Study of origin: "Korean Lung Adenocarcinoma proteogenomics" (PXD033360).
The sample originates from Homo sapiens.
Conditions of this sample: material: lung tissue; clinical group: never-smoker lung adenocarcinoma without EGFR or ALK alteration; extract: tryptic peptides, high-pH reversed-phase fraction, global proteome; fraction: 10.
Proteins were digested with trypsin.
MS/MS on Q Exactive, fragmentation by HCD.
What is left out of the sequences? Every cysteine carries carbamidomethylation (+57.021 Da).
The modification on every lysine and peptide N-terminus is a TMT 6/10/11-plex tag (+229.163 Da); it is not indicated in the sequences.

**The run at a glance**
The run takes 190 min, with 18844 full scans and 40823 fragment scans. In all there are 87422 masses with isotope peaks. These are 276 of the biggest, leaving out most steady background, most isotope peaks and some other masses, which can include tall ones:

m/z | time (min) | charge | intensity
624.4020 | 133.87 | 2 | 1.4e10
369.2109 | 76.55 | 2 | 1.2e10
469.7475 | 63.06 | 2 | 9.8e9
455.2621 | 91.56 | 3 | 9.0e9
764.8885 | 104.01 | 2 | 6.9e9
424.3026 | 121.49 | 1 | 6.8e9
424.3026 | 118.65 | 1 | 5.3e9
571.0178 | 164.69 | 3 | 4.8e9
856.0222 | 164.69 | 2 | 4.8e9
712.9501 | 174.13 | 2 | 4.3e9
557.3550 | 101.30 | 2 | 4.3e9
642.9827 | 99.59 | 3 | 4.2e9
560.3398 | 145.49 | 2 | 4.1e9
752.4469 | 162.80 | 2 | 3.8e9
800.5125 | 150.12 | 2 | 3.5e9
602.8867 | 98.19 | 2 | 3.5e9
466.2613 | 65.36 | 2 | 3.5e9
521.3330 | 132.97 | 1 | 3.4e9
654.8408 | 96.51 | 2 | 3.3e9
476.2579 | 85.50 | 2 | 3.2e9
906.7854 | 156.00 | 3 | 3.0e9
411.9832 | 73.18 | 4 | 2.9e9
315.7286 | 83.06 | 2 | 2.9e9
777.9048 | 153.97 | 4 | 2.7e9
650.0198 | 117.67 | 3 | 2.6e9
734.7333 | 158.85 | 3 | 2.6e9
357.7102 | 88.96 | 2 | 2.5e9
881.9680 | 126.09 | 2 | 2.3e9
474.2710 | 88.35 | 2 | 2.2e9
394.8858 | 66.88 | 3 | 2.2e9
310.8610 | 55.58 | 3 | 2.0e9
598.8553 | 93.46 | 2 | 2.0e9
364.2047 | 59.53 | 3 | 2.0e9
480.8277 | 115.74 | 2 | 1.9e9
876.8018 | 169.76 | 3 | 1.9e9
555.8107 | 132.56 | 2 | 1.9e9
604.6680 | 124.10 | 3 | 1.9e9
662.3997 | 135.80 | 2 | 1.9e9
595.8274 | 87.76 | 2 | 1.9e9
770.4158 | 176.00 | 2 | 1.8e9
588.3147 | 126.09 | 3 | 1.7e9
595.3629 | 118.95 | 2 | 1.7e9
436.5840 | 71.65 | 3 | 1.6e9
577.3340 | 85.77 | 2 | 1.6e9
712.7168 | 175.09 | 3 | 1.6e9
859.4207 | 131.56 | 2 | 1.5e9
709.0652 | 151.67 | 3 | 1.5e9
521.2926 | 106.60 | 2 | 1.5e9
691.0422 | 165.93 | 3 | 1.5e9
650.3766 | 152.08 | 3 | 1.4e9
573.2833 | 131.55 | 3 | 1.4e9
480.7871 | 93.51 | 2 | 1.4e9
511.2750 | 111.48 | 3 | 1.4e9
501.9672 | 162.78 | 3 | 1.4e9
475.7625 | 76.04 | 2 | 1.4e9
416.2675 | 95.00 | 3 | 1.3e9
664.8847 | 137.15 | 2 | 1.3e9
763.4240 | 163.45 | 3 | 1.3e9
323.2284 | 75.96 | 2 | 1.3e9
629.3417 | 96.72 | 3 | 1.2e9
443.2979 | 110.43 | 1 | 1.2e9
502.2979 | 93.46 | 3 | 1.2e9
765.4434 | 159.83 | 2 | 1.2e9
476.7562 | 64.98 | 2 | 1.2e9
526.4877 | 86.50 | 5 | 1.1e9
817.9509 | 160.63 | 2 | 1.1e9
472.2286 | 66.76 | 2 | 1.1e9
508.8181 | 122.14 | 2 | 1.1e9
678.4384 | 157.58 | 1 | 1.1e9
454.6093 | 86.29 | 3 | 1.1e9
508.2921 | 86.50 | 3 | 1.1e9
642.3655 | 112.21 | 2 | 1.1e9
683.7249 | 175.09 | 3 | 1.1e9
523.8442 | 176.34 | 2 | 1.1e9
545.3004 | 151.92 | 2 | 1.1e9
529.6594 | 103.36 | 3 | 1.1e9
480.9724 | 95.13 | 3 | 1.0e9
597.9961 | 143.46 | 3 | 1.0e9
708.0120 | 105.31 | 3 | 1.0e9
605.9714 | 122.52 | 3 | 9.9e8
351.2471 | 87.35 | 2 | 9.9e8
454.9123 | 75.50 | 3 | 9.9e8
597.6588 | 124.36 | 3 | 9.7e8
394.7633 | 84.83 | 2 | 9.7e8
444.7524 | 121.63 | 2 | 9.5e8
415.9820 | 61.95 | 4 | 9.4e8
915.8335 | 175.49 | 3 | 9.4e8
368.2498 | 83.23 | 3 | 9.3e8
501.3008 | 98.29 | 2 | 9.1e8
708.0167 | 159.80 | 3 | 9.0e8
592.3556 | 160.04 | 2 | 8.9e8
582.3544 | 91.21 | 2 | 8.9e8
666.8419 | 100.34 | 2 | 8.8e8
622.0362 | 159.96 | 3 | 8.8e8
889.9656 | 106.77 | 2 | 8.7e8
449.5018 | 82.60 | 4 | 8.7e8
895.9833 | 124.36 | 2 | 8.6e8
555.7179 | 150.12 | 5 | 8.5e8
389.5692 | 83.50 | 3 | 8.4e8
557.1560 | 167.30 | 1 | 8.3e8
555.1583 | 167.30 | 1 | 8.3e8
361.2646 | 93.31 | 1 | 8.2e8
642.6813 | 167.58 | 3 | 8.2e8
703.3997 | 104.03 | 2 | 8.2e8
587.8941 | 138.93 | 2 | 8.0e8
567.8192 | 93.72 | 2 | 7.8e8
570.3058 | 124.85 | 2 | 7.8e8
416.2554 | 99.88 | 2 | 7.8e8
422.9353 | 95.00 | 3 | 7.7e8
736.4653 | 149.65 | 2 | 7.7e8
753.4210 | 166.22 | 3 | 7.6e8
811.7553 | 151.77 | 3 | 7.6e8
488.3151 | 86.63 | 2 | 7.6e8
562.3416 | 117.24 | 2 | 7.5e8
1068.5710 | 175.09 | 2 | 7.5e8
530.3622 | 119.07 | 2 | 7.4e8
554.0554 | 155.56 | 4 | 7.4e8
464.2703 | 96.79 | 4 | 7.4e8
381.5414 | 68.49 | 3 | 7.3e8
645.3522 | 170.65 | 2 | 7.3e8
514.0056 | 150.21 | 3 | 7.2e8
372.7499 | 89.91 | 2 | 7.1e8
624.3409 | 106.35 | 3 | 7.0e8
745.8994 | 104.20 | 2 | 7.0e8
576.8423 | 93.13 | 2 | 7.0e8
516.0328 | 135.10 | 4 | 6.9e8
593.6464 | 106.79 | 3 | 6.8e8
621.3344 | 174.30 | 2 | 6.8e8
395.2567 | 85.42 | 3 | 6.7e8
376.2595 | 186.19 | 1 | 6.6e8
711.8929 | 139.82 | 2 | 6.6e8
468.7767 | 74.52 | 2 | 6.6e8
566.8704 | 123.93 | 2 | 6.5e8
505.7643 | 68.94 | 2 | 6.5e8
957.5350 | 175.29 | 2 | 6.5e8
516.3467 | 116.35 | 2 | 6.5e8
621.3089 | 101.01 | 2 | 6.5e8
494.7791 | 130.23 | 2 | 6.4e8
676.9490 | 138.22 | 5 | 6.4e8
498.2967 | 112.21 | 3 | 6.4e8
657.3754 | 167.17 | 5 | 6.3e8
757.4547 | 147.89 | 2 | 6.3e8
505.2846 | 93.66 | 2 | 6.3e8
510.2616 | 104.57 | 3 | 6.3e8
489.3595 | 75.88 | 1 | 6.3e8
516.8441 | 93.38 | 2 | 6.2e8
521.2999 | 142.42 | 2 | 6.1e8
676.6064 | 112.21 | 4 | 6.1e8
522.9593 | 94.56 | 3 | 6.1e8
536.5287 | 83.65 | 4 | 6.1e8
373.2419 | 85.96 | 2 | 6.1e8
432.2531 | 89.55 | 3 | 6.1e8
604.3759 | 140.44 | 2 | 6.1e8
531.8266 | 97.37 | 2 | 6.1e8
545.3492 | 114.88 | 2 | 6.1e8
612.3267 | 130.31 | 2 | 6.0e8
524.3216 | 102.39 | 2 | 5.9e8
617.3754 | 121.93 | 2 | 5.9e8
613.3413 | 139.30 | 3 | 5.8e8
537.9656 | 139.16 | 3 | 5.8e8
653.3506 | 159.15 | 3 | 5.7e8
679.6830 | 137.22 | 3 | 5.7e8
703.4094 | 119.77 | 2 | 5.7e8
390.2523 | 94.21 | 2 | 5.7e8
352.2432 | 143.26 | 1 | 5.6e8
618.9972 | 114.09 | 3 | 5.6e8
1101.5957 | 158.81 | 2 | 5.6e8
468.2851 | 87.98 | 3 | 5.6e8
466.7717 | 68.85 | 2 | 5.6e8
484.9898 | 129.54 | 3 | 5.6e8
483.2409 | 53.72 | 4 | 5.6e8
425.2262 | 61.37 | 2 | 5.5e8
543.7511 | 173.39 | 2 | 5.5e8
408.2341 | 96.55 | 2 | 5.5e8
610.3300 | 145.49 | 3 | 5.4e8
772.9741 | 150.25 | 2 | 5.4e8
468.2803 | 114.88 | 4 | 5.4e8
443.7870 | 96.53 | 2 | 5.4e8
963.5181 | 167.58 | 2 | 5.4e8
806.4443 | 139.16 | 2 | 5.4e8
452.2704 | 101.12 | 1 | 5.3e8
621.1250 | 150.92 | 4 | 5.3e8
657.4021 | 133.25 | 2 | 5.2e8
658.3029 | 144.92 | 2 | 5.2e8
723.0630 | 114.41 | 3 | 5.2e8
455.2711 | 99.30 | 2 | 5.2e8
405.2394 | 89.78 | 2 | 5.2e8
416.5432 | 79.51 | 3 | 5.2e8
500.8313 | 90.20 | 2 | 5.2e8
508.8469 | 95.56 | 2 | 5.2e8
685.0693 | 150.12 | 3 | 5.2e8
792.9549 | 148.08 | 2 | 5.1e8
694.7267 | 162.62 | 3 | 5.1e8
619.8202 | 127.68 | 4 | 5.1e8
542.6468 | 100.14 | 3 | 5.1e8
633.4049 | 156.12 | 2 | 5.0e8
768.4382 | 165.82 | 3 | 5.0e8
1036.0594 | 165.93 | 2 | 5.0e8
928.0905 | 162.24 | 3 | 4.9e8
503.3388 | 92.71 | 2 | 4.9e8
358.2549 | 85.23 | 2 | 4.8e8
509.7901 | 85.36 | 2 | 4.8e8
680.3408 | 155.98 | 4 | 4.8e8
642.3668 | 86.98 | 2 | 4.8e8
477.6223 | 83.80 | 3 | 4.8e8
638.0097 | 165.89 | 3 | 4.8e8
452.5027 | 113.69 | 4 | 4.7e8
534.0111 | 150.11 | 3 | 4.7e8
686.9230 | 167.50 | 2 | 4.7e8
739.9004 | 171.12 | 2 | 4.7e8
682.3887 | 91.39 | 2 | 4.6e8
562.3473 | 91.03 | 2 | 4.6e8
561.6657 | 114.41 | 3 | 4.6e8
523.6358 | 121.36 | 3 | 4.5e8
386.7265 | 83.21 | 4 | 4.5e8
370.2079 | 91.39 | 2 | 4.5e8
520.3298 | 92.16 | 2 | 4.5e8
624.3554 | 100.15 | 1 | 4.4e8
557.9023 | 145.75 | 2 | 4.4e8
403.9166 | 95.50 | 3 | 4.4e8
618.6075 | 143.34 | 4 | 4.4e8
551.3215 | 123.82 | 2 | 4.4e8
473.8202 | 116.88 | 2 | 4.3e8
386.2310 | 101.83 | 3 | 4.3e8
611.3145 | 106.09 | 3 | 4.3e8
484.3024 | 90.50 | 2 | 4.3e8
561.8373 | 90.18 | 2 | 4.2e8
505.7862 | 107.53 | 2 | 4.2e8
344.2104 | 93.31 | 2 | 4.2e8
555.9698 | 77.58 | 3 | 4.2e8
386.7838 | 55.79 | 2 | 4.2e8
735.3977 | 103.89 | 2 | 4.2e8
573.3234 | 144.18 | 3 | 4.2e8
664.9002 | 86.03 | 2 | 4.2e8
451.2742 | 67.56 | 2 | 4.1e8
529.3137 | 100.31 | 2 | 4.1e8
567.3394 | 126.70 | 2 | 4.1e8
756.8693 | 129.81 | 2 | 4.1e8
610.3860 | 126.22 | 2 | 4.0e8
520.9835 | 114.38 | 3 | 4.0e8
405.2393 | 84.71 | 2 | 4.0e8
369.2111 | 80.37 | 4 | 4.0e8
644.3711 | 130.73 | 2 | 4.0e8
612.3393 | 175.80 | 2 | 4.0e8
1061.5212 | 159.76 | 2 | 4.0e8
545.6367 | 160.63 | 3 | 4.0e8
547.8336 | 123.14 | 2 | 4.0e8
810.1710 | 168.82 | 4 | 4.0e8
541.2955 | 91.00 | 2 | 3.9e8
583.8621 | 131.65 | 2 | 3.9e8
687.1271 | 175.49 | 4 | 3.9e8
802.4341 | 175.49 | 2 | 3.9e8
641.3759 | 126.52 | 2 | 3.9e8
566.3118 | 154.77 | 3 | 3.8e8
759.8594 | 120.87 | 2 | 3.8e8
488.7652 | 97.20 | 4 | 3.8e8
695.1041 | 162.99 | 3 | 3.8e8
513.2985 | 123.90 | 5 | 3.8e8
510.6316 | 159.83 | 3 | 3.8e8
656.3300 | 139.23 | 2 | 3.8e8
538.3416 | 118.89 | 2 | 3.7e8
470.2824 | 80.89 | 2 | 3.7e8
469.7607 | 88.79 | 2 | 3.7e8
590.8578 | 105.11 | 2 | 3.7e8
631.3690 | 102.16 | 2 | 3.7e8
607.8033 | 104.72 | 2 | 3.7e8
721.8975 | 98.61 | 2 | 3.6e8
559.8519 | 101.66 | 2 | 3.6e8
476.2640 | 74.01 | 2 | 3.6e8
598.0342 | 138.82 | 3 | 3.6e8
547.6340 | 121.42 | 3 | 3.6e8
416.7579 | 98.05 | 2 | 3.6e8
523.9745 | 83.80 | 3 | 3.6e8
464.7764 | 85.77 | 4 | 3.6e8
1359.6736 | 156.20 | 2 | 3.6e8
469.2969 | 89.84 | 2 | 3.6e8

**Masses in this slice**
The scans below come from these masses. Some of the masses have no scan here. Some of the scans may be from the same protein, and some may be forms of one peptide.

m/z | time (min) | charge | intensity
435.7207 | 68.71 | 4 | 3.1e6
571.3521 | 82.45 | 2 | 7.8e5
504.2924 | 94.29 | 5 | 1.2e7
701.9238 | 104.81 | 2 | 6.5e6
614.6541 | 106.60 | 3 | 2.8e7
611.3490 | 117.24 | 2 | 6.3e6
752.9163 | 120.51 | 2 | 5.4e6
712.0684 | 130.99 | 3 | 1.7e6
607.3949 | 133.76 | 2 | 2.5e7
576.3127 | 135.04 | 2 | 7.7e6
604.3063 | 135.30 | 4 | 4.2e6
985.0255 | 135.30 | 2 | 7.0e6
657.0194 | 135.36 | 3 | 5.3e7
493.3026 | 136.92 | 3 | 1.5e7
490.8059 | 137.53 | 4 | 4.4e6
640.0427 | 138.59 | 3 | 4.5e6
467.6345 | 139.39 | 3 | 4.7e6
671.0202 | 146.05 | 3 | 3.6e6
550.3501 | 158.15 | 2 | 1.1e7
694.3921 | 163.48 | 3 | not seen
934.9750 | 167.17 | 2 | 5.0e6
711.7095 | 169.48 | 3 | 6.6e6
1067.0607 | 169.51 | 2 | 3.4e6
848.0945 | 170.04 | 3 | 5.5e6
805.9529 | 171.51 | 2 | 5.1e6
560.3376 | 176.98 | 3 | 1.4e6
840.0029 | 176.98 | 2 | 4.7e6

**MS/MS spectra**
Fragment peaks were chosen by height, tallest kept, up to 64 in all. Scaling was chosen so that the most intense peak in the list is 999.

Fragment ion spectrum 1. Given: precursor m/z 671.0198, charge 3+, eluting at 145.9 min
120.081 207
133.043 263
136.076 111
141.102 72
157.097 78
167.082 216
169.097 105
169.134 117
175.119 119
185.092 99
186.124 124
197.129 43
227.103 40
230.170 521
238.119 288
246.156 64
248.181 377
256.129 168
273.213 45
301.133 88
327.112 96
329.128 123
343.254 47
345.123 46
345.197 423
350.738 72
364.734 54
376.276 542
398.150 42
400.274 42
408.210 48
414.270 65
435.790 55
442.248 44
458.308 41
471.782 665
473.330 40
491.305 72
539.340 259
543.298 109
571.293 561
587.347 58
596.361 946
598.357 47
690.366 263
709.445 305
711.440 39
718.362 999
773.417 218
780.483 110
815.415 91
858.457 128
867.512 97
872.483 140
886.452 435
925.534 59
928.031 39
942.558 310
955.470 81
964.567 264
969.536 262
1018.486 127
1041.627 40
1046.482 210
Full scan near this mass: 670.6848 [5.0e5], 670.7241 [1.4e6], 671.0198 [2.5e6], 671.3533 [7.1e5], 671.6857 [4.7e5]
Candidate: DPEFPACPSALGYK picked at isotope +1 (99%)
Protein: Calpain-8 (CAPN8, A6NHC0)
Ion assignments: y1 (376.276); y2 (539.340); y3 (596.361); y4 (709.445); y5 (780.483); y6 (867.512); y7 (964.567); b1 (345.197); b2 (442.248); b3 (571.293); b4 (718.362); b5 (815.415); b6 (886.452); b7 (1046.482); a3 (543.298); a4 (690.366); a6 (858.457); a7 (1018.486); internal-PA-CO (141.102); internal-PS-CO (157.097); internal-PS-H2O (167.082); internal-PA (169.097); internal-PS (185.092); internal-PE (227.103); internal-PSA-H2O (238.119); internal-PSA (256.129); internal-CPS-H2O (327.112); internal-PAC (329.128); internal-CPS (345.123); immonium F (120.081); immonium C(cam) (133.043); immonium Y (136.076); cleaved tag (230.170)

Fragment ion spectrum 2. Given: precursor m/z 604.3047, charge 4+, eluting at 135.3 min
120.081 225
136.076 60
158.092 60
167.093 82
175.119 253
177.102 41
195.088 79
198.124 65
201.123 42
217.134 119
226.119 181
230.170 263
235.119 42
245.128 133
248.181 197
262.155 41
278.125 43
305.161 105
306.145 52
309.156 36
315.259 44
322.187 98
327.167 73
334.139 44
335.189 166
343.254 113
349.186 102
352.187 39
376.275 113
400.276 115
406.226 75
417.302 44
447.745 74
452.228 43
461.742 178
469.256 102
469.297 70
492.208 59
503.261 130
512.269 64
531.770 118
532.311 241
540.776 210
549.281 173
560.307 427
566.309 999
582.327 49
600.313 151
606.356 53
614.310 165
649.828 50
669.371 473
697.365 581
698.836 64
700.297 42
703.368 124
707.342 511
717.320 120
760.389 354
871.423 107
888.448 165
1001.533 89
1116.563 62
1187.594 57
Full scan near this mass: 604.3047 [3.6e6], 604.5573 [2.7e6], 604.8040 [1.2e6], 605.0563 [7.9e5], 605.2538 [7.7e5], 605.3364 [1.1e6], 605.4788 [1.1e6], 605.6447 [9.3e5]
Candidate: LGCHPQTGFADIQGHPFFR (99%)
Protein: Protein kinase C iota type (PRKCI, P41743)
Ion assignments: y1 (175.119); y2 (322.187); y3 (469.256); y4 (566.309); y5 (703.368); y5++ (352.187); y6 (760.389); y7 (888.448); y8 (1001.533); y9 (1116.563); y10 (1187.594); b1 (343.254); b2 (400.276); b3 (560.307); b4 (697.365); b4++ (349.186); b6++ (461.742); b7++ (512.269); b8++ (540.776); b9++ (614.310); b10++ (649.828); b11++ (707.342); y1-NH3 (158.092); y2-NH3 (305.161); y3-NH3 (452.228); y4-NH3 (549.281); y7-NH3 (871.423); b7-H2O++ (503.261); b8-H2O++ (531.770); a1 (315.259); a3 (532.311); a4 (669.371); internal-GH-CO (167.093); internal-GH (195.088); internal-PQ-CO (198.124); internal-PF-CO (217.134); internal-PQ (226.119); internal-HP (235.119); internal-PF (245.128); internal-TGF (306.145); internal-PQT-H2O (309.156); internal-PQT (327.167); internal-FAD (334.139); immonium F (120.081); cleaved tag (230.170)

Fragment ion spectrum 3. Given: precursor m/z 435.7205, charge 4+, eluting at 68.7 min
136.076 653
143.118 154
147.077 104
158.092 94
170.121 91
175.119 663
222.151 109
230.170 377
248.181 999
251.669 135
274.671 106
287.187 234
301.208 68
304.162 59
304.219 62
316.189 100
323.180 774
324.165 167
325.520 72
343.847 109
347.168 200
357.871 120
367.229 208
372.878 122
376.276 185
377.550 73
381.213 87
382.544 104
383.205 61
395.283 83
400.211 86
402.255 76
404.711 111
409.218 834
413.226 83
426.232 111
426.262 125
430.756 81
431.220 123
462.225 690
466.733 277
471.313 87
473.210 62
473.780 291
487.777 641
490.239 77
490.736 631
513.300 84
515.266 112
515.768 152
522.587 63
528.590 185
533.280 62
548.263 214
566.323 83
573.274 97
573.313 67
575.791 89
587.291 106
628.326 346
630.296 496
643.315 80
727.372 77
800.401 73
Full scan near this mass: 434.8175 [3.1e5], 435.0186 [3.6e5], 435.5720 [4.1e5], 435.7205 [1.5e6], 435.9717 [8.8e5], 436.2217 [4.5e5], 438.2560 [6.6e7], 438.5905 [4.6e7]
Candidate: GRSDYDGIGSRGDR (99%)
Protein: ATP-dependent RNA helicase DDX3X (DDX3X, O00571)
Ion assignments: y1 (175.119); y3 (347.168); y6++ (324.165); y8++ (409.218); y9++ (466.733); y10++ (548.263); b2++ (222.151); b4++ (323.180); b5++ (404.711); b6++ (462.225); b7++ (490.736); b9++ (575.791); b13+++ (522.587); y1-NH3 (158.092); y5-NH3 (573.274); y6-NH3 (630.296); y8-NH3 (800.401); y8-H2O++ (400.211); b2-NH3 (426.262); b3-NH3 (513.300); b4-NH3 (628.326); prec-H2O++++ (431.220); immonium Y (136.076); cleaved tag (230.170)

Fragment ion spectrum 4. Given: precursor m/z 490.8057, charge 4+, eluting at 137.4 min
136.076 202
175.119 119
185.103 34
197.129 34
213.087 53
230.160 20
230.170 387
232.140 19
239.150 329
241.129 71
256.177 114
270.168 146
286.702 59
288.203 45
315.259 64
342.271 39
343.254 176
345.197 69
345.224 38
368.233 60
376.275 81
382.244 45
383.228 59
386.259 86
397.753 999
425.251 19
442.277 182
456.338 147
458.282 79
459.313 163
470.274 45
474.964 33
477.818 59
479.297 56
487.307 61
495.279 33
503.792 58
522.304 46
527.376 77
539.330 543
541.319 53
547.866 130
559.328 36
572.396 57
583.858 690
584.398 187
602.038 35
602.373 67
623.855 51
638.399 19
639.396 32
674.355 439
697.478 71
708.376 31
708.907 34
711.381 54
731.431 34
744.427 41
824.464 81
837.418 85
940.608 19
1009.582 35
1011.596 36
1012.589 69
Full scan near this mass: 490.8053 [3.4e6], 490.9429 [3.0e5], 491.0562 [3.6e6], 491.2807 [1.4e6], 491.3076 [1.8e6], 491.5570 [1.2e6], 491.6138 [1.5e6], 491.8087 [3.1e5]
Candidate: LLAGLTRPDVRPPLGR (99%)
Protein: Selenide, water dikinase 2 (SEPHS2, Q99611)
Ion assignments: y1 (175.119); y2 (232.140); y3 (345.224); y4 (442.277); y5 (539.330); y5++ (270.168); y7++ (397.753); y9++ (503.792); b1 (343.254); b2 (456.338); b3 (527.376); b4 (584.398); b5 (697.478); b7++ (477.818); b9++ (583.858); y4-NH3 (425.251); y5-NH3 (522.304); y9-NH3++ (495.279); y11-NH3++ (623.855); y13-NH3++ (708.907); y14-NH3++ (744.427); a1 (315.259); internal-PD (213.087); internal-VR (256.177); cleaved tag (230.170)

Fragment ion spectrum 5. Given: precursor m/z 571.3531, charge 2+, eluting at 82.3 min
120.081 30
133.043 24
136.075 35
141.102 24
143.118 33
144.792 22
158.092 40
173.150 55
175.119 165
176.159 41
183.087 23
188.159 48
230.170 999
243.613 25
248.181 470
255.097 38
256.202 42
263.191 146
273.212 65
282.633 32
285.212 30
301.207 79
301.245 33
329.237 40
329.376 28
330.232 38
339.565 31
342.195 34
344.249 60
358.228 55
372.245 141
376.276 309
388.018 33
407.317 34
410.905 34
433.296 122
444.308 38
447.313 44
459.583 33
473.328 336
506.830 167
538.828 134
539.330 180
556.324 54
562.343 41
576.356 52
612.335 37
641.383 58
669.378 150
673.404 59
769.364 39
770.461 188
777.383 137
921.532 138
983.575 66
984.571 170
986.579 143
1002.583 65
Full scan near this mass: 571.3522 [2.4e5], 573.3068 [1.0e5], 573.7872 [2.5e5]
Candidate: AAPAQ[Deamidated]PK (98%)
Protein: RNA helicase aquarius (AQR, O60306)
Ion assignments: y1 (376.276); y2 (473.328); y4 (673.404); y5 (770.461); b1 (301.207); b2 (372.245); b5 (669.378); a1 (273.212); a2 (344.249); a5 (641.383); prec-H2O++ (562.343); cleaved tag (230.170)

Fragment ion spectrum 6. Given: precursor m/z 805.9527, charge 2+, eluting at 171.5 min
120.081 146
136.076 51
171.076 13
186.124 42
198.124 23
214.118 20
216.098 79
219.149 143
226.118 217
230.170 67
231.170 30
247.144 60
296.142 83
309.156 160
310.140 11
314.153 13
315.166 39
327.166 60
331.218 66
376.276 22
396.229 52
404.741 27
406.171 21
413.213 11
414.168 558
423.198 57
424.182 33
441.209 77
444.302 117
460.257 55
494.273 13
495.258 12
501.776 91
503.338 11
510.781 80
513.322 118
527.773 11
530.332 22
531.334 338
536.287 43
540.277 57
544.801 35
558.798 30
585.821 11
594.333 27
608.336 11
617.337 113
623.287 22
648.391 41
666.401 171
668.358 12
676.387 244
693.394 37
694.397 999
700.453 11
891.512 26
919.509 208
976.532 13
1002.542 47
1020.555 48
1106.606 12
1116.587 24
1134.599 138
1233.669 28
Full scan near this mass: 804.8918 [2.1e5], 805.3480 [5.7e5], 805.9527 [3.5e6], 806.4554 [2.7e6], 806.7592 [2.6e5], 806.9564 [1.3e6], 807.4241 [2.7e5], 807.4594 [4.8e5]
Candidate: TLSYPQTNVFVI (99%)
Protein: Rho-related GTP-binding protein RhoG (RHOG, P84095)
Ion assignments: y2 (231.170); b1 (331.218); b2 (444.302); b3 (531.334); b4 (694.397); b6 (919.509); b7 (1020.555); b8 (1134.599); b9 (1233.669); b3-H2O (513.322); b4-H2O (676.387); b7-H2O (1002.542); b8-H2O (1116.587); a3 (503.338); a4 (666.401); a6 (891.512); a8 (1106.606); internal-NV-CO (186.124); internal-PQ-CO (198.124); internal-NV (214.118); internal-TN (216.098); internal-VF-CO (219.149); internal-PQ (226.118); internal-VF (247.144); internal-PQT-H2O (309.156); internal-TNV (315.166); internal-PQT (327.166); internal-PQTN (441.209); internal-NVFV (460.257); internal-PQTNV (540.277); immonium F (120.081); immonium Y (136.076); cleaved tag (230.170)

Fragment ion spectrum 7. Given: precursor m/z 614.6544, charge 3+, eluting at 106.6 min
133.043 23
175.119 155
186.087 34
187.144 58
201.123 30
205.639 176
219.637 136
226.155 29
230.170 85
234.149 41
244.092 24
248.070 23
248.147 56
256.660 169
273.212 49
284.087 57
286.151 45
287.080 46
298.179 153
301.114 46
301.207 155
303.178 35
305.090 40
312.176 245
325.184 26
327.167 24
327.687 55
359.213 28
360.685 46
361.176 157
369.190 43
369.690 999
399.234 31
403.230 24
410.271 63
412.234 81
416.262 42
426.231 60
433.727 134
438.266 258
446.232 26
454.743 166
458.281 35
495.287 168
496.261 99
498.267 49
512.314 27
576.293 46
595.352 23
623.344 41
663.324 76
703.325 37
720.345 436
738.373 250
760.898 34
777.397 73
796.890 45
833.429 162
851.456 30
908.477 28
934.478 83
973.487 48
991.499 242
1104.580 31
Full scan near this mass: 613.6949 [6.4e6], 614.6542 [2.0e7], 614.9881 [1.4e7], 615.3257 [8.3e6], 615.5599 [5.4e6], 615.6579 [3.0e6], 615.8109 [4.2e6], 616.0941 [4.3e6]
Candidate: AHGQDLGTLGSCLQR (99%)
Protein: Collagen alpha-3(IV) chain (COL4A3, Q01955)
Ion assignments: y1 (175.119); y2 (303.178); y3 (416.262); y4 (576.293); y5 (663.324); y6 (720.345); y7 (833.429); y8 (934.478); y9 (991.499); y10 (1104.580); b1 (301.207); b2 (438.266); b2++ (219.637); b3 (495.287); b3++ (248.147); b4 (623.344); b4++ (312.176); b5 (738.373); b5++ (369.690); b6 (851.456); b6++ (426.231); b7 (908.477); b7++ (454.743); y2-NH3 (286.151); y3-NH3 (399.234); y6-NH3 (703.325); y9-H2O (973.487); b5-H2O++ (360.685); b5-NH3++ (361.176); b7-NH3++ (446.232); a1 (273.212); a2 (410.271); a4 (595.352); internal-GQ (186.087); internal-QD (244.092); internal-SC (248.070); internal-GSC-H2O (287.080); internal-GQD (301.114); internal-GSC (305.090); immonium C(cam) (133.043); cleaved tag (230.170)

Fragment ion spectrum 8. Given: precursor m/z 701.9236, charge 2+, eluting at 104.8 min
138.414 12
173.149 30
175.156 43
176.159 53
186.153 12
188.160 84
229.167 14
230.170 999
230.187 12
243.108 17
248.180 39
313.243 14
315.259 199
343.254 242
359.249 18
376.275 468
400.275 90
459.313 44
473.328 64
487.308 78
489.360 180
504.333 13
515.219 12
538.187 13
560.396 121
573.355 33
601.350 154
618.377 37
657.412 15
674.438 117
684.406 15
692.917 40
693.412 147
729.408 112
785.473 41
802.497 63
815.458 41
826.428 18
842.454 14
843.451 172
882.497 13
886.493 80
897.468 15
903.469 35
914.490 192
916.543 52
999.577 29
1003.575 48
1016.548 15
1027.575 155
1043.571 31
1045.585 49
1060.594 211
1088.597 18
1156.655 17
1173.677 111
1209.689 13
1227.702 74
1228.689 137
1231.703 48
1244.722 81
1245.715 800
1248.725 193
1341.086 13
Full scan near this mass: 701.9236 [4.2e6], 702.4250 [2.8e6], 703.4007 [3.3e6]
Candidate: LGSNQNALK (99%)
Protein: Calpain-8 (CAPN8, A6NHC0)
Ion assignments: y1 (376.275); y2 (489.360); y3 (560.396); y4 (674.438); y5 (802.497); y6 (916.543); y7 (1003.575); y8 (1060.594); b1 (343.254); b2 (400.275); b3 (487.308); b4 (601.350); b5 (729.408); b6 (843.451); b7 (914.490); b8 (1027.575); y1-NH3 (359.249); y4-NH3 (657.412); y5-NH3 (785.473); y8-NH3 (1043.571); b6-NH3 (826.428); b7-NH3 (897.468); a1 (315.259); a3 (459.313); a4 (573.355); a6 (815.458); a7 (886.493); a8 (999.577); prec-H2O++ (692.917); prec-NH3++ (693.412); internal-NQ (243.108); cleaved tag (230.170)

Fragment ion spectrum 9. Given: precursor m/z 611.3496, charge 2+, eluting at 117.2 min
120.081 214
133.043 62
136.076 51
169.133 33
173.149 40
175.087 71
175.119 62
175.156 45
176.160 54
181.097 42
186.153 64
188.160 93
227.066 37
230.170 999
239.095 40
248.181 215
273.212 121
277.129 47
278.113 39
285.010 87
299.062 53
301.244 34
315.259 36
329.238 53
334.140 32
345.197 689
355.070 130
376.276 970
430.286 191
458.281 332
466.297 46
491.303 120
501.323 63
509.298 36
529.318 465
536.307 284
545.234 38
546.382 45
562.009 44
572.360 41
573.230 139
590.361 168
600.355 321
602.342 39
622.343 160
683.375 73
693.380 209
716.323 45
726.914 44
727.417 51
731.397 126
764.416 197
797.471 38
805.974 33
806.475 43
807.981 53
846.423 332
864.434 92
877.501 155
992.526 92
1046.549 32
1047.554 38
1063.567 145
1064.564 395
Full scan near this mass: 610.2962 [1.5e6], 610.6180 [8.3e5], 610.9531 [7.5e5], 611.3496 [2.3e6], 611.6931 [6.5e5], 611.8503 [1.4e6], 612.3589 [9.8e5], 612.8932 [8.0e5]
Candidate: DLAAMDK (99%)
Protein: Dysferlin (DYSF, O75923)
Ion assignments: y1 (376.276); y2 (491.303); y3 (622.343); y4 (693.380); y5 (764.416); y6 (877.501); b1 (345.197); b2 (458.281); b3 (529.318); b4 (600.355); b5 (731.397); b6 (846.423); a2 (430.286); a3 (501.323); a4 (572.360); prec-H2O++ (602.342); cleaved tag (230.170)

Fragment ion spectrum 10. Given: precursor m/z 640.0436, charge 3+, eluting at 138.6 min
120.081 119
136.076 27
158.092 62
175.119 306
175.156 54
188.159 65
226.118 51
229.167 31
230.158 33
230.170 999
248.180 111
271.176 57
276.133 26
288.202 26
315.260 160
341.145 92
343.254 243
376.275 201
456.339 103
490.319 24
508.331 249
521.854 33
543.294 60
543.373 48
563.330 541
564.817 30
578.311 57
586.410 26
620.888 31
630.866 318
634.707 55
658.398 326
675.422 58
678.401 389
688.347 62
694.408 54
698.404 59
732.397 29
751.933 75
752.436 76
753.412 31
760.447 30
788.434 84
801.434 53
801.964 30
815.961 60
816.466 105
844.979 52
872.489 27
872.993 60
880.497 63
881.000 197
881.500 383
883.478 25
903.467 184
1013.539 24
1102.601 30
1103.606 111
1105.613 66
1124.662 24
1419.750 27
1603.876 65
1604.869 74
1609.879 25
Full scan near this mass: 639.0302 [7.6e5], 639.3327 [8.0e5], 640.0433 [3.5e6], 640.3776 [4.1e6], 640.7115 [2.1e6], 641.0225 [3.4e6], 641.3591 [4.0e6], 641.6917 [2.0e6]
Candidate: LLSDKPQDFQIR (99%)
Protein: Dysferlin (DYSF, O75923)
Ion assignments: y1 (175.119); y2 (288.202); y4 (563.330); y7 (903.467); y8++ (630.866); y11++ (788.434); b1 (343.254); b2 (456.339); b3 (543.373); b4 (658.398); b5++ (508.331); b7++ (620.888); b8++ (678.401); b9++ (751.933); b10++ (815.961); y1-NH3 (158.092); y2-NH3 (271.176); a1 (315.260); internal-PQ (226.118); internal-FQ (276.133); internal-PQD (341.145); internal-DKPQ (698.404); immonium F (120.081); cleaved tag (230.170); b9++ iso1 (752.436); b10++ iso1 (816.466)

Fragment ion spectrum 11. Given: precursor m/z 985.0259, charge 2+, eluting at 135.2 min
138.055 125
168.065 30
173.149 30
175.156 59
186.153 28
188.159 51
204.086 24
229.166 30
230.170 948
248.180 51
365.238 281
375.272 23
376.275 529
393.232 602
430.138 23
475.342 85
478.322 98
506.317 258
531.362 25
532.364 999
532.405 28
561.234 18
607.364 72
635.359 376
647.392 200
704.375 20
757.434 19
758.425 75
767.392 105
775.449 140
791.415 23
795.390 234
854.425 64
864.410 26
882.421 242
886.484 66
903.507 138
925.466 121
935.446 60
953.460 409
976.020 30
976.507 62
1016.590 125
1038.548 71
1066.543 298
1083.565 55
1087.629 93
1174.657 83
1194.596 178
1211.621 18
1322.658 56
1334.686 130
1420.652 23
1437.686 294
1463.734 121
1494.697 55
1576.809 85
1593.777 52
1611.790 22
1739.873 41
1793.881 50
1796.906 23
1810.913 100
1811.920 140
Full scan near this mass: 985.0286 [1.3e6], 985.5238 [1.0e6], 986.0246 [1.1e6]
Candidate: YLECSALQQDGVK (99%)
Protein: Rho-related GTP-binding protein RhoG (RHOG, P84095)
Ion assignments: y1 (376.275); y2 (475.342); y3 (532.364); y4 (647.392); y5 (775.449); y6 (903.507); y7 (1016.590); y8 (1087.629); y9 (1174.657); y10 (1334.686); y11 (1463.734); y12 (1576.809); b1 (393.232); b2 (506.317); b3 (635.359); b4 (795.390); b5 (882.421); b6 (953.460); b7 (1066.543); b8 (1194.596); b9 (1322.658); b10 (1437.686); b11 (1494.697); b12 (1593.777); y5-H2O (757.434); y5-NH3 (758.425); y6-NH3 (886.484); b5-H2O (864.410); b6-H2O (935.446); b10-NH3 (1420.652); a1 (365.238); a2 (478.322); a3 (607.364); a4 (767.392); a5 (854.425); a6 (925.466); a7 (1038.548); prec-H2O++ (976.020); prec-NH3++ (976.507); cleaved tag (230.170)

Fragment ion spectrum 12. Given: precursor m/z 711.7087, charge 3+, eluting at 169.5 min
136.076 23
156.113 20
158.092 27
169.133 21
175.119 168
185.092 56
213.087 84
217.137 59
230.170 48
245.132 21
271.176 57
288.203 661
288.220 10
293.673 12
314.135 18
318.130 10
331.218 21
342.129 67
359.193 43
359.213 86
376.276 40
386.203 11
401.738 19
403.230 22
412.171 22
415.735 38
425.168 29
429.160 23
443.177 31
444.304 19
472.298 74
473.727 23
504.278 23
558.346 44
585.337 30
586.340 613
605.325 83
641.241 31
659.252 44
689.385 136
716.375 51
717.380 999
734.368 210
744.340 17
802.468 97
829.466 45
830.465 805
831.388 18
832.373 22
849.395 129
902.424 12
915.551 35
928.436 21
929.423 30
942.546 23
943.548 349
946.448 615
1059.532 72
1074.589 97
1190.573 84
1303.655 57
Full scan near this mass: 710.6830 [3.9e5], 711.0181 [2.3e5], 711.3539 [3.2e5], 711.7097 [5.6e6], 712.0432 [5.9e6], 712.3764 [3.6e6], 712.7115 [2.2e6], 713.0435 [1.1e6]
Candidate: ELNMIIMLPDETTDLR (99%)
Protein: Serpin B6 (SERPINB6, P35237)
Ion assignments: y1 (175.119); y2 (288.203); y3 (403.230); y4 (504.278); y5 (605.325); y6 (734.368); y7 (849.395); y8 (946.448); y8++ (473.727); y9 (1059.532); y10 (1190.573); y11 (1303.655); b1 (359.213); b2 (472.298); b3 (586.340); b4 (717.380); b5 (830.465); b6 (943.548); b7 (1074.589); y1-NH3 (158.092); y2-NH3 (271.176); y3-NH3 (386.203); y7-H2O (831.388); y7-NH3 (832.373); y8-H2O (928.436); y8-NH3 (929.423); a1 (331.218); a2 (444.304); a3 (558.346); a4 (689.385); a5 (802.468); a6 (915.551); internal-PD-CO (185.092); internal-PD (213.087); internal-MI-CO (217.137); internal-MI (245.132); internal-TTD (318.130); internal-PDE (342.129); internal-PDET (443.177); internal-PDETTD (659.252); cleaved tag (230.170)

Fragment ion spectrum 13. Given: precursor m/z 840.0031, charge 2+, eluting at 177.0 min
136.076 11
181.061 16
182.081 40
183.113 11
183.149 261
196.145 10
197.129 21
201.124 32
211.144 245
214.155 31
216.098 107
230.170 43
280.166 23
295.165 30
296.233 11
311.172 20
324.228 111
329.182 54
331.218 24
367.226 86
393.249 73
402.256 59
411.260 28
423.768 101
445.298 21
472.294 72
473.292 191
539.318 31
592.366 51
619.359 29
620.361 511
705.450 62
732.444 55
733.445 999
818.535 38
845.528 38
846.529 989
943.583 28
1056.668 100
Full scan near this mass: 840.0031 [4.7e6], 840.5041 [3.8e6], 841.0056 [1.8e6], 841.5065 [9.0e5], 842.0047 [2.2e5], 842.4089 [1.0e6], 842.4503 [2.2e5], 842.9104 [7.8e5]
Candidate: TAAFLLPILSQIY (99%)
Protein: ATP-dependent RNA helicase DDX3X (DDX3X, O00571) (or a close relative)
Ion assignments: y1 (182.081); y2 (295.165); b1 (331.218); b2 (402.256); b3 (473.292); b4 (620.361); b5 (733.445); b6 (846.529); b7 (943.583); b8 (1056.668); a3 (445.298); a4 (592.366); a5 (705.450); a6 (818.535); internal-LS-H2O (183.113); internal-LP-CO (183.149); internal-LS (201.124); internal-LP (211.144); internal-SQ (216.098); internal-LSQ-H2O (311.172); internal-LLP (324.228); internal-LSQ (329.182); internal-PILS (411.260); internal-PILSQ (539.318); immonium Y (136.076); cleaved tag (230.170)

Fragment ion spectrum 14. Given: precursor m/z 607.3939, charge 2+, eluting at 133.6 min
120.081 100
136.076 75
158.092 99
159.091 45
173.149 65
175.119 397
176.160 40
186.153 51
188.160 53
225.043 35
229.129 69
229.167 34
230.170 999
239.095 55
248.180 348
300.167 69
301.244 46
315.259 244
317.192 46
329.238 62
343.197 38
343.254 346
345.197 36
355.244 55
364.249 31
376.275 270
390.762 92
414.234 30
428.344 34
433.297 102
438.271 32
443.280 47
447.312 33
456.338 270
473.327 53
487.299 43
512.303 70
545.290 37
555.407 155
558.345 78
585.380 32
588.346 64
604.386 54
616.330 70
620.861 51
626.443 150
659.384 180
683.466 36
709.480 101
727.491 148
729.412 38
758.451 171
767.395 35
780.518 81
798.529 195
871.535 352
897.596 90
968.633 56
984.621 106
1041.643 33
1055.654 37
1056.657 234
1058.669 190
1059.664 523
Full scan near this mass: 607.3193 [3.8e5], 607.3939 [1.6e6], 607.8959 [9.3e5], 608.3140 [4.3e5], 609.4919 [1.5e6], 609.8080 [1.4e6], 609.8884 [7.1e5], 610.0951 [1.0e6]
Candidate: ILVATAVAAR (99%)
Protein: ATP-dependent RNA helicase DDX3X (DDX3X, O00571) (or a close relative)
Ion assignments: y1 (175.119); y3 (317.192); y5 (487.299); y6 (588.346); y7 (659.384); y8 (758.451); y9 (871.535); b1 (343.254); b2 (456.338); b3 (555.407); b4 (626.443); b5 (727.491); b6 (798.529); b7 (897.596); b8 (968.633); y1-NH3 (158.092); y2-NH3 (229.129); y3-NH3 (300.167); b5-H2O (709.480); b6-H2O (780.518); a1 (315.259); a2 (428.344); internal-VATA (343.197); cleaved tag (230.170)

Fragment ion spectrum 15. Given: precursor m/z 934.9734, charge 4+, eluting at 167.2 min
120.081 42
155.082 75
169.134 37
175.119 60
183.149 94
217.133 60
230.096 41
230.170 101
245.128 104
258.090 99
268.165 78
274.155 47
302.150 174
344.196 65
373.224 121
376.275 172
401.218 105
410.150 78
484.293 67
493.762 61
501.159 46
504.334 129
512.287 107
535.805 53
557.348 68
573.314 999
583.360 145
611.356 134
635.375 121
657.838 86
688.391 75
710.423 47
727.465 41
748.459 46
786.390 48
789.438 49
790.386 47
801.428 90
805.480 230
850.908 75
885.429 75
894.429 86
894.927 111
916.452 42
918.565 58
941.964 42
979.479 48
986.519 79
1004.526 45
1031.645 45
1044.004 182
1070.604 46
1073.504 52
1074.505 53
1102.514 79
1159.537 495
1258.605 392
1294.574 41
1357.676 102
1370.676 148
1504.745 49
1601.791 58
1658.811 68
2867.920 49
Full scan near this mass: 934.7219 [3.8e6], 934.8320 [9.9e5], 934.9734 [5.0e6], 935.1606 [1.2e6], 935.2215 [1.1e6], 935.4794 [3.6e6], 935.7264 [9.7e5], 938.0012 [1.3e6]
Candidate: IRLDEVDEDQEESIGEPCCTVLLGLMQK picked at isotope +2 (99%)
Protein: Calpain-8 (CAPN8, A6NHC0)
Ion assignments: y1 (376.275); y2 (504.334); y3 (635.375); y4 (748.459); y5 (805.480); y6 (918.565); y7 (1031.645); b4 (727.465); b7 (1070.604); b7++ (535.805); b9++ (657.838); b11++ (786.390); b12++ (850.908); b13++ (894.429); b15++ (979.479); b16++ (1044.004); y8-NH3++ (557.348); b13-H2O++ (885.429); b14-H2O++ (941.964); b20-NH3++ (1294.574); cleaved tag (230.170); b13++ iso1 (894.927)

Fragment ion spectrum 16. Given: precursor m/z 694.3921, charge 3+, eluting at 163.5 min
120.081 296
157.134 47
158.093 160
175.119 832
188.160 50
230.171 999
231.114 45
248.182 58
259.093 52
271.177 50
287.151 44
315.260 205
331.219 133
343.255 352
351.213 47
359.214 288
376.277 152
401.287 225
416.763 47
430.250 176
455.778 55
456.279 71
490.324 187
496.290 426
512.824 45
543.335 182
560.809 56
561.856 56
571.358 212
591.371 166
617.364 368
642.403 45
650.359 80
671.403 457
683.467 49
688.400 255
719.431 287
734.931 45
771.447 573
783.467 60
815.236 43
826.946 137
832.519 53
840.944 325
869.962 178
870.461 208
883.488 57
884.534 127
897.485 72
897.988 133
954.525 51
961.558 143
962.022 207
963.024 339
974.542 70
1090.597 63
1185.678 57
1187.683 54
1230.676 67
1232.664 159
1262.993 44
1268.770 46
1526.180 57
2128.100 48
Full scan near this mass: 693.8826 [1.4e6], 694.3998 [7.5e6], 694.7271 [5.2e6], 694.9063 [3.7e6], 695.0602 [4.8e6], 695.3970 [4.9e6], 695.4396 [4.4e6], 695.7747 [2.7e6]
Candidate: IFTQLEEFRASELLR (99%)
Protein: RNA helicase aquarius (AQR, O60306)
Ion assignments: y1 (175.119); y3 (401.287); y5 (617.364); y6 (688.400); y8++ (496.290); y9++ (560.809); y14++ (869.962); b1 (343.255); b2 (490.324); b3 (591.371); b4 (719.431); b5 (832.519); b6 (961.558); b7 (1090.597); b12++ (840.944); b13++ (897.485); y1-NH3 (158.093); y2-NH3 (271.177); y8-NH3 (974.542); a1 (315.260); internal-EE (259.093); immonium F (120.081); cleaved tag (230.171); y14++ iso1 (870.461); b13++ iso1 (897.988)

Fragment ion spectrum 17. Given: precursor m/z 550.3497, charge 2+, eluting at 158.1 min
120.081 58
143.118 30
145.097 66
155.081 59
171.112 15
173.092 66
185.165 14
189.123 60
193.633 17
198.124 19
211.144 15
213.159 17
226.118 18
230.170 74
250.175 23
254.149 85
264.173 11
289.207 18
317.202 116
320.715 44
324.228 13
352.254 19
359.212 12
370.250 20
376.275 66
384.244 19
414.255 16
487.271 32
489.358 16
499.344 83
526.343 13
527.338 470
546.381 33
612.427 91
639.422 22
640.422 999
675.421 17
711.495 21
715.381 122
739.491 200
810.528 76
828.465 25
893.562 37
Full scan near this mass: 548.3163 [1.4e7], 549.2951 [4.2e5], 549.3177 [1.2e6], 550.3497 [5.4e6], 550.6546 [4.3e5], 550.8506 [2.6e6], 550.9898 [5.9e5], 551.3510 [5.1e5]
Candidate: SPILVATAV (99%)
Protein: ATP-dependent RNA helicase DDX3X (DDX3X, O00571) (or a close relative)
Ion assignments: y2 (189.123); b1 (317.202); b2 (414.255); b3 (527.338); b4 (640.422); b5 (739.491); b6 (810.528); y2-H2O (171.112); b7-H2O (893.562); a1 (289.207); a3 (499.344); a4 (612.427); a5 (711.495); internal-AT-CO (145.097); internal-AT-H2O (155.081); internal-AT (173.092); internal-LV-CO (185.165); internal-PI (211.144); internal-LV (213.159); internal-PIL (324.228); cleaved tag (230.170)

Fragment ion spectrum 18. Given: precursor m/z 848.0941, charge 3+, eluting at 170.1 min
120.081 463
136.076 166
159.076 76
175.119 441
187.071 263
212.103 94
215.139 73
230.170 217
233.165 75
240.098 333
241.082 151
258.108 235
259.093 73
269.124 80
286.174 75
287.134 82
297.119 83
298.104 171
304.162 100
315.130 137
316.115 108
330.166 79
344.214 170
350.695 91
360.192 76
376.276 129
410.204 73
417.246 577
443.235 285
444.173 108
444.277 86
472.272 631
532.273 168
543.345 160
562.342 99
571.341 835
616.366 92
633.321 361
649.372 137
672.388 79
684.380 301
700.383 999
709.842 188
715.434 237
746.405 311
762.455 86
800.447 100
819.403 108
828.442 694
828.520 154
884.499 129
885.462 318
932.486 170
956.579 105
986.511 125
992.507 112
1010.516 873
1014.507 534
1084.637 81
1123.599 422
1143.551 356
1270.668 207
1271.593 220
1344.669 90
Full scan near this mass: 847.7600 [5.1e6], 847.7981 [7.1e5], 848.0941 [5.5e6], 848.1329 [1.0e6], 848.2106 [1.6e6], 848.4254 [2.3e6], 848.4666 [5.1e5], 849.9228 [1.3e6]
Candidate: NQVEQGEEQFLYTLTDLER picked at isotope +1 (99%)
Protein: Glucocorticoid modulatory element-binding protein 1 (GMEB1, Q9Y692)
Ion assignments: y1 (175.119); y2 (304.162); y3 (417.246); y4 (532.273); y5 (633.321); y6 (746.405); y8 (1010.516); y9 (1123.599); y10 (1270.668); b1 (344.214); b2 (472.272); b3 (571.341); b4 (700.383); b5 (828.442); b6 (885.462); b7 (1014.507); b8 (1143.551); y2-NH3 (287.134); y8-H2O (992.507); a2 (444.277); a3 (543.345); a4 (672.388); a5 (800.447); a7 (986.511); internal-GE-CO (159.076); internal-GE (187.071); internal-TL (215.139); internal-EQ-H2O (240.098); internal-EE-H2O (241.082); internal-EQ (258.108); internal-EE (259.093); internal-EQG-H2O (297.119); internal-GEE-H2O (298.104); internal-EQG (315.130); internal-GEE (316.115); internal-LTD (330.166); internal-EQGE (444.173); immonium F (120.081); immonium Y (136.076); cleaved tag (230.170)

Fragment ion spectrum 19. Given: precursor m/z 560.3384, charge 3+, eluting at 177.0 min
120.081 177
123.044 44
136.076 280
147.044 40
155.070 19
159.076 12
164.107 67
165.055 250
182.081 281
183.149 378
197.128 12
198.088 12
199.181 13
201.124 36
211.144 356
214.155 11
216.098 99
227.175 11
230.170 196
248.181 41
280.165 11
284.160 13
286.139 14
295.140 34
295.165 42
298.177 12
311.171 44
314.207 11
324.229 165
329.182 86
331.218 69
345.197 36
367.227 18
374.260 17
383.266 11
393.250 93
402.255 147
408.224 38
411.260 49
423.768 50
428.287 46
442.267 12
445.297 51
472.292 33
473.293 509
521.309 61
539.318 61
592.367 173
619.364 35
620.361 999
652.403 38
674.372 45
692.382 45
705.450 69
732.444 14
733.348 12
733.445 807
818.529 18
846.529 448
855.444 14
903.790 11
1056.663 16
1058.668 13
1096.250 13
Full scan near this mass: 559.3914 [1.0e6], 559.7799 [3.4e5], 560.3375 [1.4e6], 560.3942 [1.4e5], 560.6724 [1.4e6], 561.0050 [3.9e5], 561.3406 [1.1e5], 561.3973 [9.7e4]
The same neutral mass as scan 13, in a different charge state and at about the same time. The peaks in common include that scan's b2, b3, b4, b5, b6, b8, y1 and y2.
Candidate: TAAFLLPILSQIY (99%)
Protein: ATP-dependent RNA helicase DDX3X (DDX3X, O00571) (or a close relative)
Ion assignments: y1 (182.081); y2 (295.165); b1 (331.218); b2 (402.255); b3 (473.293); b4 (620.361); b5 (733.445); b6 (846.529); b8 (1056.663); a2 (374.260); a3 (445.297); a4 (592.367); a5 (705.450); a6 (818.529); internal-LP-CO (183.149); internal-SQ-H2O (198.088); internal-LL-CO (199.181); internal-LS (201.124); internal-LP (211.144); internal-SQ (216.098); internal-LL (227.175); internal-LSQ-H2O (311.171); internal-ILS (314.207); internal-LLP (324.229); internal-LSQ (329.182); internal-PILS (411.260); internal-ILSQ (442.267); internal-PILSQ (539.318); internal-PILSQI (652.403); immonium F (120.081); immonium Y (136.076); cleaved tag (230.170)

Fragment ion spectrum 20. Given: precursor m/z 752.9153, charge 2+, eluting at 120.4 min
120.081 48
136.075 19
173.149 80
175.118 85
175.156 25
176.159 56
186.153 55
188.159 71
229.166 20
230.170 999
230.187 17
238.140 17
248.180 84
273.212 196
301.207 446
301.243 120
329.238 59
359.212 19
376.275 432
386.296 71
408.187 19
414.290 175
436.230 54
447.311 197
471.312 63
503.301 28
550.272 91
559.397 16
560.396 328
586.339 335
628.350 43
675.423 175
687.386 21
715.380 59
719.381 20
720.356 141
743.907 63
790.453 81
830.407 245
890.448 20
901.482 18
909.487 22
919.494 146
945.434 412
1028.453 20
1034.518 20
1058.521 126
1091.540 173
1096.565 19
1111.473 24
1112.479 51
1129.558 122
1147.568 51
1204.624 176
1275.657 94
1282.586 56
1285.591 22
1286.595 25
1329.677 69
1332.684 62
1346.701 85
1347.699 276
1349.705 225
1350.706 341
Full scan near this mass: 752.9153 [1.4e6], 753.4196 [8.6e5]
Candidate: ALGDEDDLAK (99%)
Protein: Myotubularin-related protein 12 (MTMR12, Q9C0I1)
Ion assignments: y1 (376.275); y2 (447.311); y3 (560.396); y4 (675.423); y5 (790.453); y6 (919.494); y7 (1034.518); y8 (1091.540); y9 (1204.624); b1 (301.207); b2 (414.290); b3 (471.312); b4 (586.339); b5 (715.380); b6 (830.407); b7 (945.434); b8 (1058.521); b9 (1129.558); y6-H2O (901.482); a1 (273.212); a2 (386.296); a5 (687.386); prec-H2O++ (743.907); cleaved tag (230.170)

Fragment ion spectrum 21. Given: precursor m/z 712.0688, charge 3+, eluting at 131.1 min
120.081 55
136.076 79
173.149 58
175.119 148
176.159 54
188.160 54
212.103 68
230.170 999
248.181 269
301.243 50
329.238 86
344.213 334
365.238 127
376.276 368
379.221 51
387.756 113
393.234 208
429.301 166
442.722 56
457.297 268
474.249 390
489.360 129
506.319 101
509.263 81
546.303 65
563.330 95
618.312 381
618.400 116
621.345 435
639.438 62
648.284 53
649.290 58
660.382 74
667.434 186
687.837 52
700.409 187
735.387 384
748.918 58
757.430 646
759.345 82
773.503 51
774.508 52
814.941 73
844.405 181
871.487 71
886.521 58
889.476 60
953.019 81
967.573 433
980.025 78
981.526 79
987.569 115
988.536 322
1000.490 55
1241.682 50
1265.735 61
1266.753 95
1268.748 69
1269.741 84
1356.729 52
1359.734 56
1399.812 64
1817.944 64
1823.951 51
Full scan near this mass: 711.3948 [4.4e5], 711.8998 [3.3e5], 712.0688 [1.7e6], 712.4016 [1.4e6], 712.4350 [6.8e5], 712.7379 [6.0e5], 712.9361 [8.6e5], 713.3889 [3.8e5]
Candidate: YLDNPNALTERELK (99%)
Protein: KN motif and ankyrin repeat domain-containing protein 2 (KANK2, Q63ZY3)
Ion assignments: y1 (376.276); y2 (489.360); y3 (618.400); y4 (774.508); y4++ (387.756); y10 (1399.812); y10++ (700.409); y11++ (757.430); y12++ (814.941); y13++ (871.487); b1 (393.234); b2 (506.319); b3 (621.345); b4 (735.387); y5-NH3 (886.521); y6-NH3 (987.569); y11-NH3++ (748.918); b7-NH3 (1000.490); a1 (365.238); immonium Y (136.076); cleaved tag (230.170)

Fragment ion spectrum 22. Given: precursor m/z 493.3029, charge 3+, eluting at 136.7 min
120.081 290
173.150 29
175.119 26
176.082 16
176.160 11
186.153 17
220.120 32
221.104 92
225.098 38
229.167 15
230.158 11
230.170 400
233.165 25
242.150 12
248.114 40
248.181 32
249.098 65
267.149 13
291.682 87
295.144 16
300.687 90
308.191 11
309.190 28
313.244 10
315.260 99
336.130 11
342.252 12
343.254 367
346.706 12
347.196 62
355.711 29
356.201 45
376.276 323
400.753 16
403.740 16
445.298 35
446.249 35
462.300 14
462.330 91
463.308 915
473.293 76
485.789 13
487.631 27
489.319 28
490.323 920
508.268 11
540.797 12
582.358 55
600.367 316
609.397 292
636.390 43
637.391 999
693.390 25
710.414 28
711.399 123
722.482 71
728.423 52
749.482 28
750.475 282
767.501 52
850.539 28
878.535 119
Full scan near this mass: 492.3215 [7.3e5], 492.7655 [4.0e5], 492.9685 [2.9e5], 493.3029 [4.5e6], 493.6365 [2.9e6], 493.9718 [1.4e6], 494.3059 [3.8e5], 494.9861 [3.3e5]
Candidate: LFFIQHSK (99%)
Protein: Serpin B6 (SERPINB6, P35237)
Ion assignments: y1 (376.276); y2 (463.308); y3 (600.367); y3++ (300.687); y4 (728.423); b1 (343.254); b2 (490.323); b3 (637.391); b4 (750.475); b5 (878.535); y2-H2O (445.298); y3-H2O (582.358); y3-H2O++ (291.682); y4-H2O (710.414); y4-NH3 (711.399); y4-H2O++ (355.711); y4-NH3++ (356.201); y6-H2O++ (485.789); a1 (315.260); a2 (462.330); a3 (609.397); a4 (722.482); a5 (850.539); prec-NH3+++ (487.631); internal-HS (225.098); internal-IQ (242.150); internal-FF-CO (267.149); internal-FF (295.144); immonium F (120.081); cleaved tag (230.170)

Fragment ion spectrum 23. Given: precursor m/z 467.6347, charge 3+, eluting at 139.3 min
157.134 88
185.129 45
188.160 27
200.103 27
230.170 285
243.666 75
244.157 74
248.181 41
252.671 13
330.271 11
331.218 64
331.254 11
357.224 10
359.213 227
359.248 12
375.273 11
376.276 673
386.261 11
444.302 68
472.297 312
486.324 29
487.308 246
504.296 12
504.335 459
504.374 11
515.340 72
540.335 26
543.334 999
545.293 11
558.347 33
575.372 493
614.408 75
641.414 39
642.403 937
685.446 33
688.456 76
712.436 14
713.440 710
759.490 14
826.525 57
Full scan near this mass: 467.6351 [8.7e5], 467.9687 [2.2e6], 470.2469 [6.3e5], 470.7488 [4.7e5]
Candidate: ELAVALAQK (99%)
Protein: Mesothelin (MSLN, Q13421)
Ion assignments: y1 (376.276); y2 (504.335); y2++ (252.671); y3 (575.372); y4 (688.456); y5 (759.490); b1 (359.213); b2 (472.297); b3 (543.334); b4 (642.403); b5 (713.440); b6 (826.525); y1-NH3 (359.248); y2-H2O (486.324); y2-NH3 (487.308); y2-NH3++ (244.157); y3-NH3 (558.347); a1 (331.218); a2 (444.302); a3 (515.340); a4 (614.408); a5 (685.446); internal-LA-CO (157.134); internal-LA (185.129); internal-AQ (200.103); cleaved tag (230.170)

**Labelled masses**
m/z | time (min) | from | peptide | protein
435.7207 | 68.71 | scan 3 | GRSDYDGIGSRGDR | DDX3X
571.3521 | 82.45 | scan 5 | AAPAQ[Deamidated]PK | AQR
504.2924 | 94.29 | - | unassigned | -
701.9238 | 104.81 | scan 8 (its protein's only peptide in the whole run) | LGSNQNALK | CAPN8 (rests on one peptide)
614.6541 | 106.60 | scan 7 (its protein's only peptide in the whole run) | AHGQDLGTLGSCLQR | COL4A3 (rests on one peptide)
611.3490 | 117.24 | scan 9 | DLAAMDK | DYSF
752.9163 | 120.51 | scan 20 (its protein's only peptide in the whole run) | ALGDEDDLAK | MTMR12 (rests on one peptide)
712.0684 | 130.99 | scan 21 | YLDNPNALTERELK | KANK2
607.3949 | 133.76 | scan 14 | ILVATAVAAR | DDX3X (or a close relative)
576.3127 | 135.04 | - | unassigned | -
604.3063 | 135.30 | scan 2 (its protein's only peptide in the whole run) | LGCHPQTGFADIQGHPFFR | PRKCI (rests on one peptide)
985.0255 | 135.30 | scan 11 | YLECSALQQDGVK | RHOG
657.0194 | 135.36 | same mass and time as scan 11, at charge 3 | YLECSALQQDGVK | RHOG
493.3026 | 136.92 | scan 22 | LFFIQHSK | SERPINB6
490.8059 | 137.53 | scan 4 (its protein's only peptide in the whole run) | LLAGLTRPDVRPPLGR | SEPHS2 (rests on one peptide)
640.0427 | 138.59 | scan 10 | LLSDKPQDFQIR | DYSF
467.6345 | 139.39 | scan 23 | ELAVALAQK | MSLN
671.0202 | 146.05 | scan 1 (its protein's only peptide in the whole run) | DPEFPACPSALGYK picked at isotope +1 | CAPN8 (rests on one peptide)
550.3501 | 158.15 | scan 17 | SPILVATAV | DDX3X (or a close relative)
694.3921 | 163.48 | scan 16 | IFTQLEEFRASELLR | AQR
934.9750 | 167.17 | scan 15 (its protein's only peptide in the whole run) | IRLDEVDEDQEESIGEPCCTVLLGLMQK picked at isotope +2 | CAPN8 (rests on one peptide)
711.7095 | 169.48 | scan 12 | ELNMIIMLPDETTDLR | SERPINB6
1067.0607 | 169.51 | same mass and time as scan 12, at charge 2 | ELNMIIMLPDETTDLR | SERPINB6
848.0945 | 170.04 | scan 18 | NQVEQGEEQFLYTLTDLER picked at isotope +1 | GMEB1
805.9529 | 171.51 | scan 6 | TLSYPQTNVFVI | RHOG
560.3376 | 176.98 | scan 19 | TAAFLLPILSQIY | DDX3X (or a close relative)
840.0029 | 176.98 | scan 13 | TAAFLLPILSQIY | DDX3X (or a close relative)

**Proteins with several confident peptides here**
- Scans 1, 8 and 15: 3 peptides of Calpain-8 (CAPN8, A6NHC0). These scans cover residues 18-26, 48-61 and 389-416 of its 703 residues.
- Scans 3, 13, 14, 17 and 19: 4 peptides of ATP-dependent RNA helicase DDX3X (DDX3X, O00571). These scans cover residues 100-113, 231-243 and 492-503 of its 662 residues. 3 of the peptides could also come from a close relative.
- Scans 5 and 16: 2 peptides of RNA helicase aquarius (AQR, O60306). These scans cover residues 2-8 and 1004-1018 of its 1485 residues.
- Scans 6 and 11: 2 peptides of Rho-related GTP-binding protein RhoG (RHOG, P84095). These scans cover residues 69-80 and 154-166 of its 191 residues.
- Scans 9 and 10: 2 peptides of Dysferlin (DYSF, O75923). These scans cover residues 212-223 and 1163-1169 of its 2080 residues.
- Scans 12 and 22: 2 peptides of Serpin B6 (SERPINB6, P35237). These scans cover residues 227-242 and 356-363 of its 376 residues.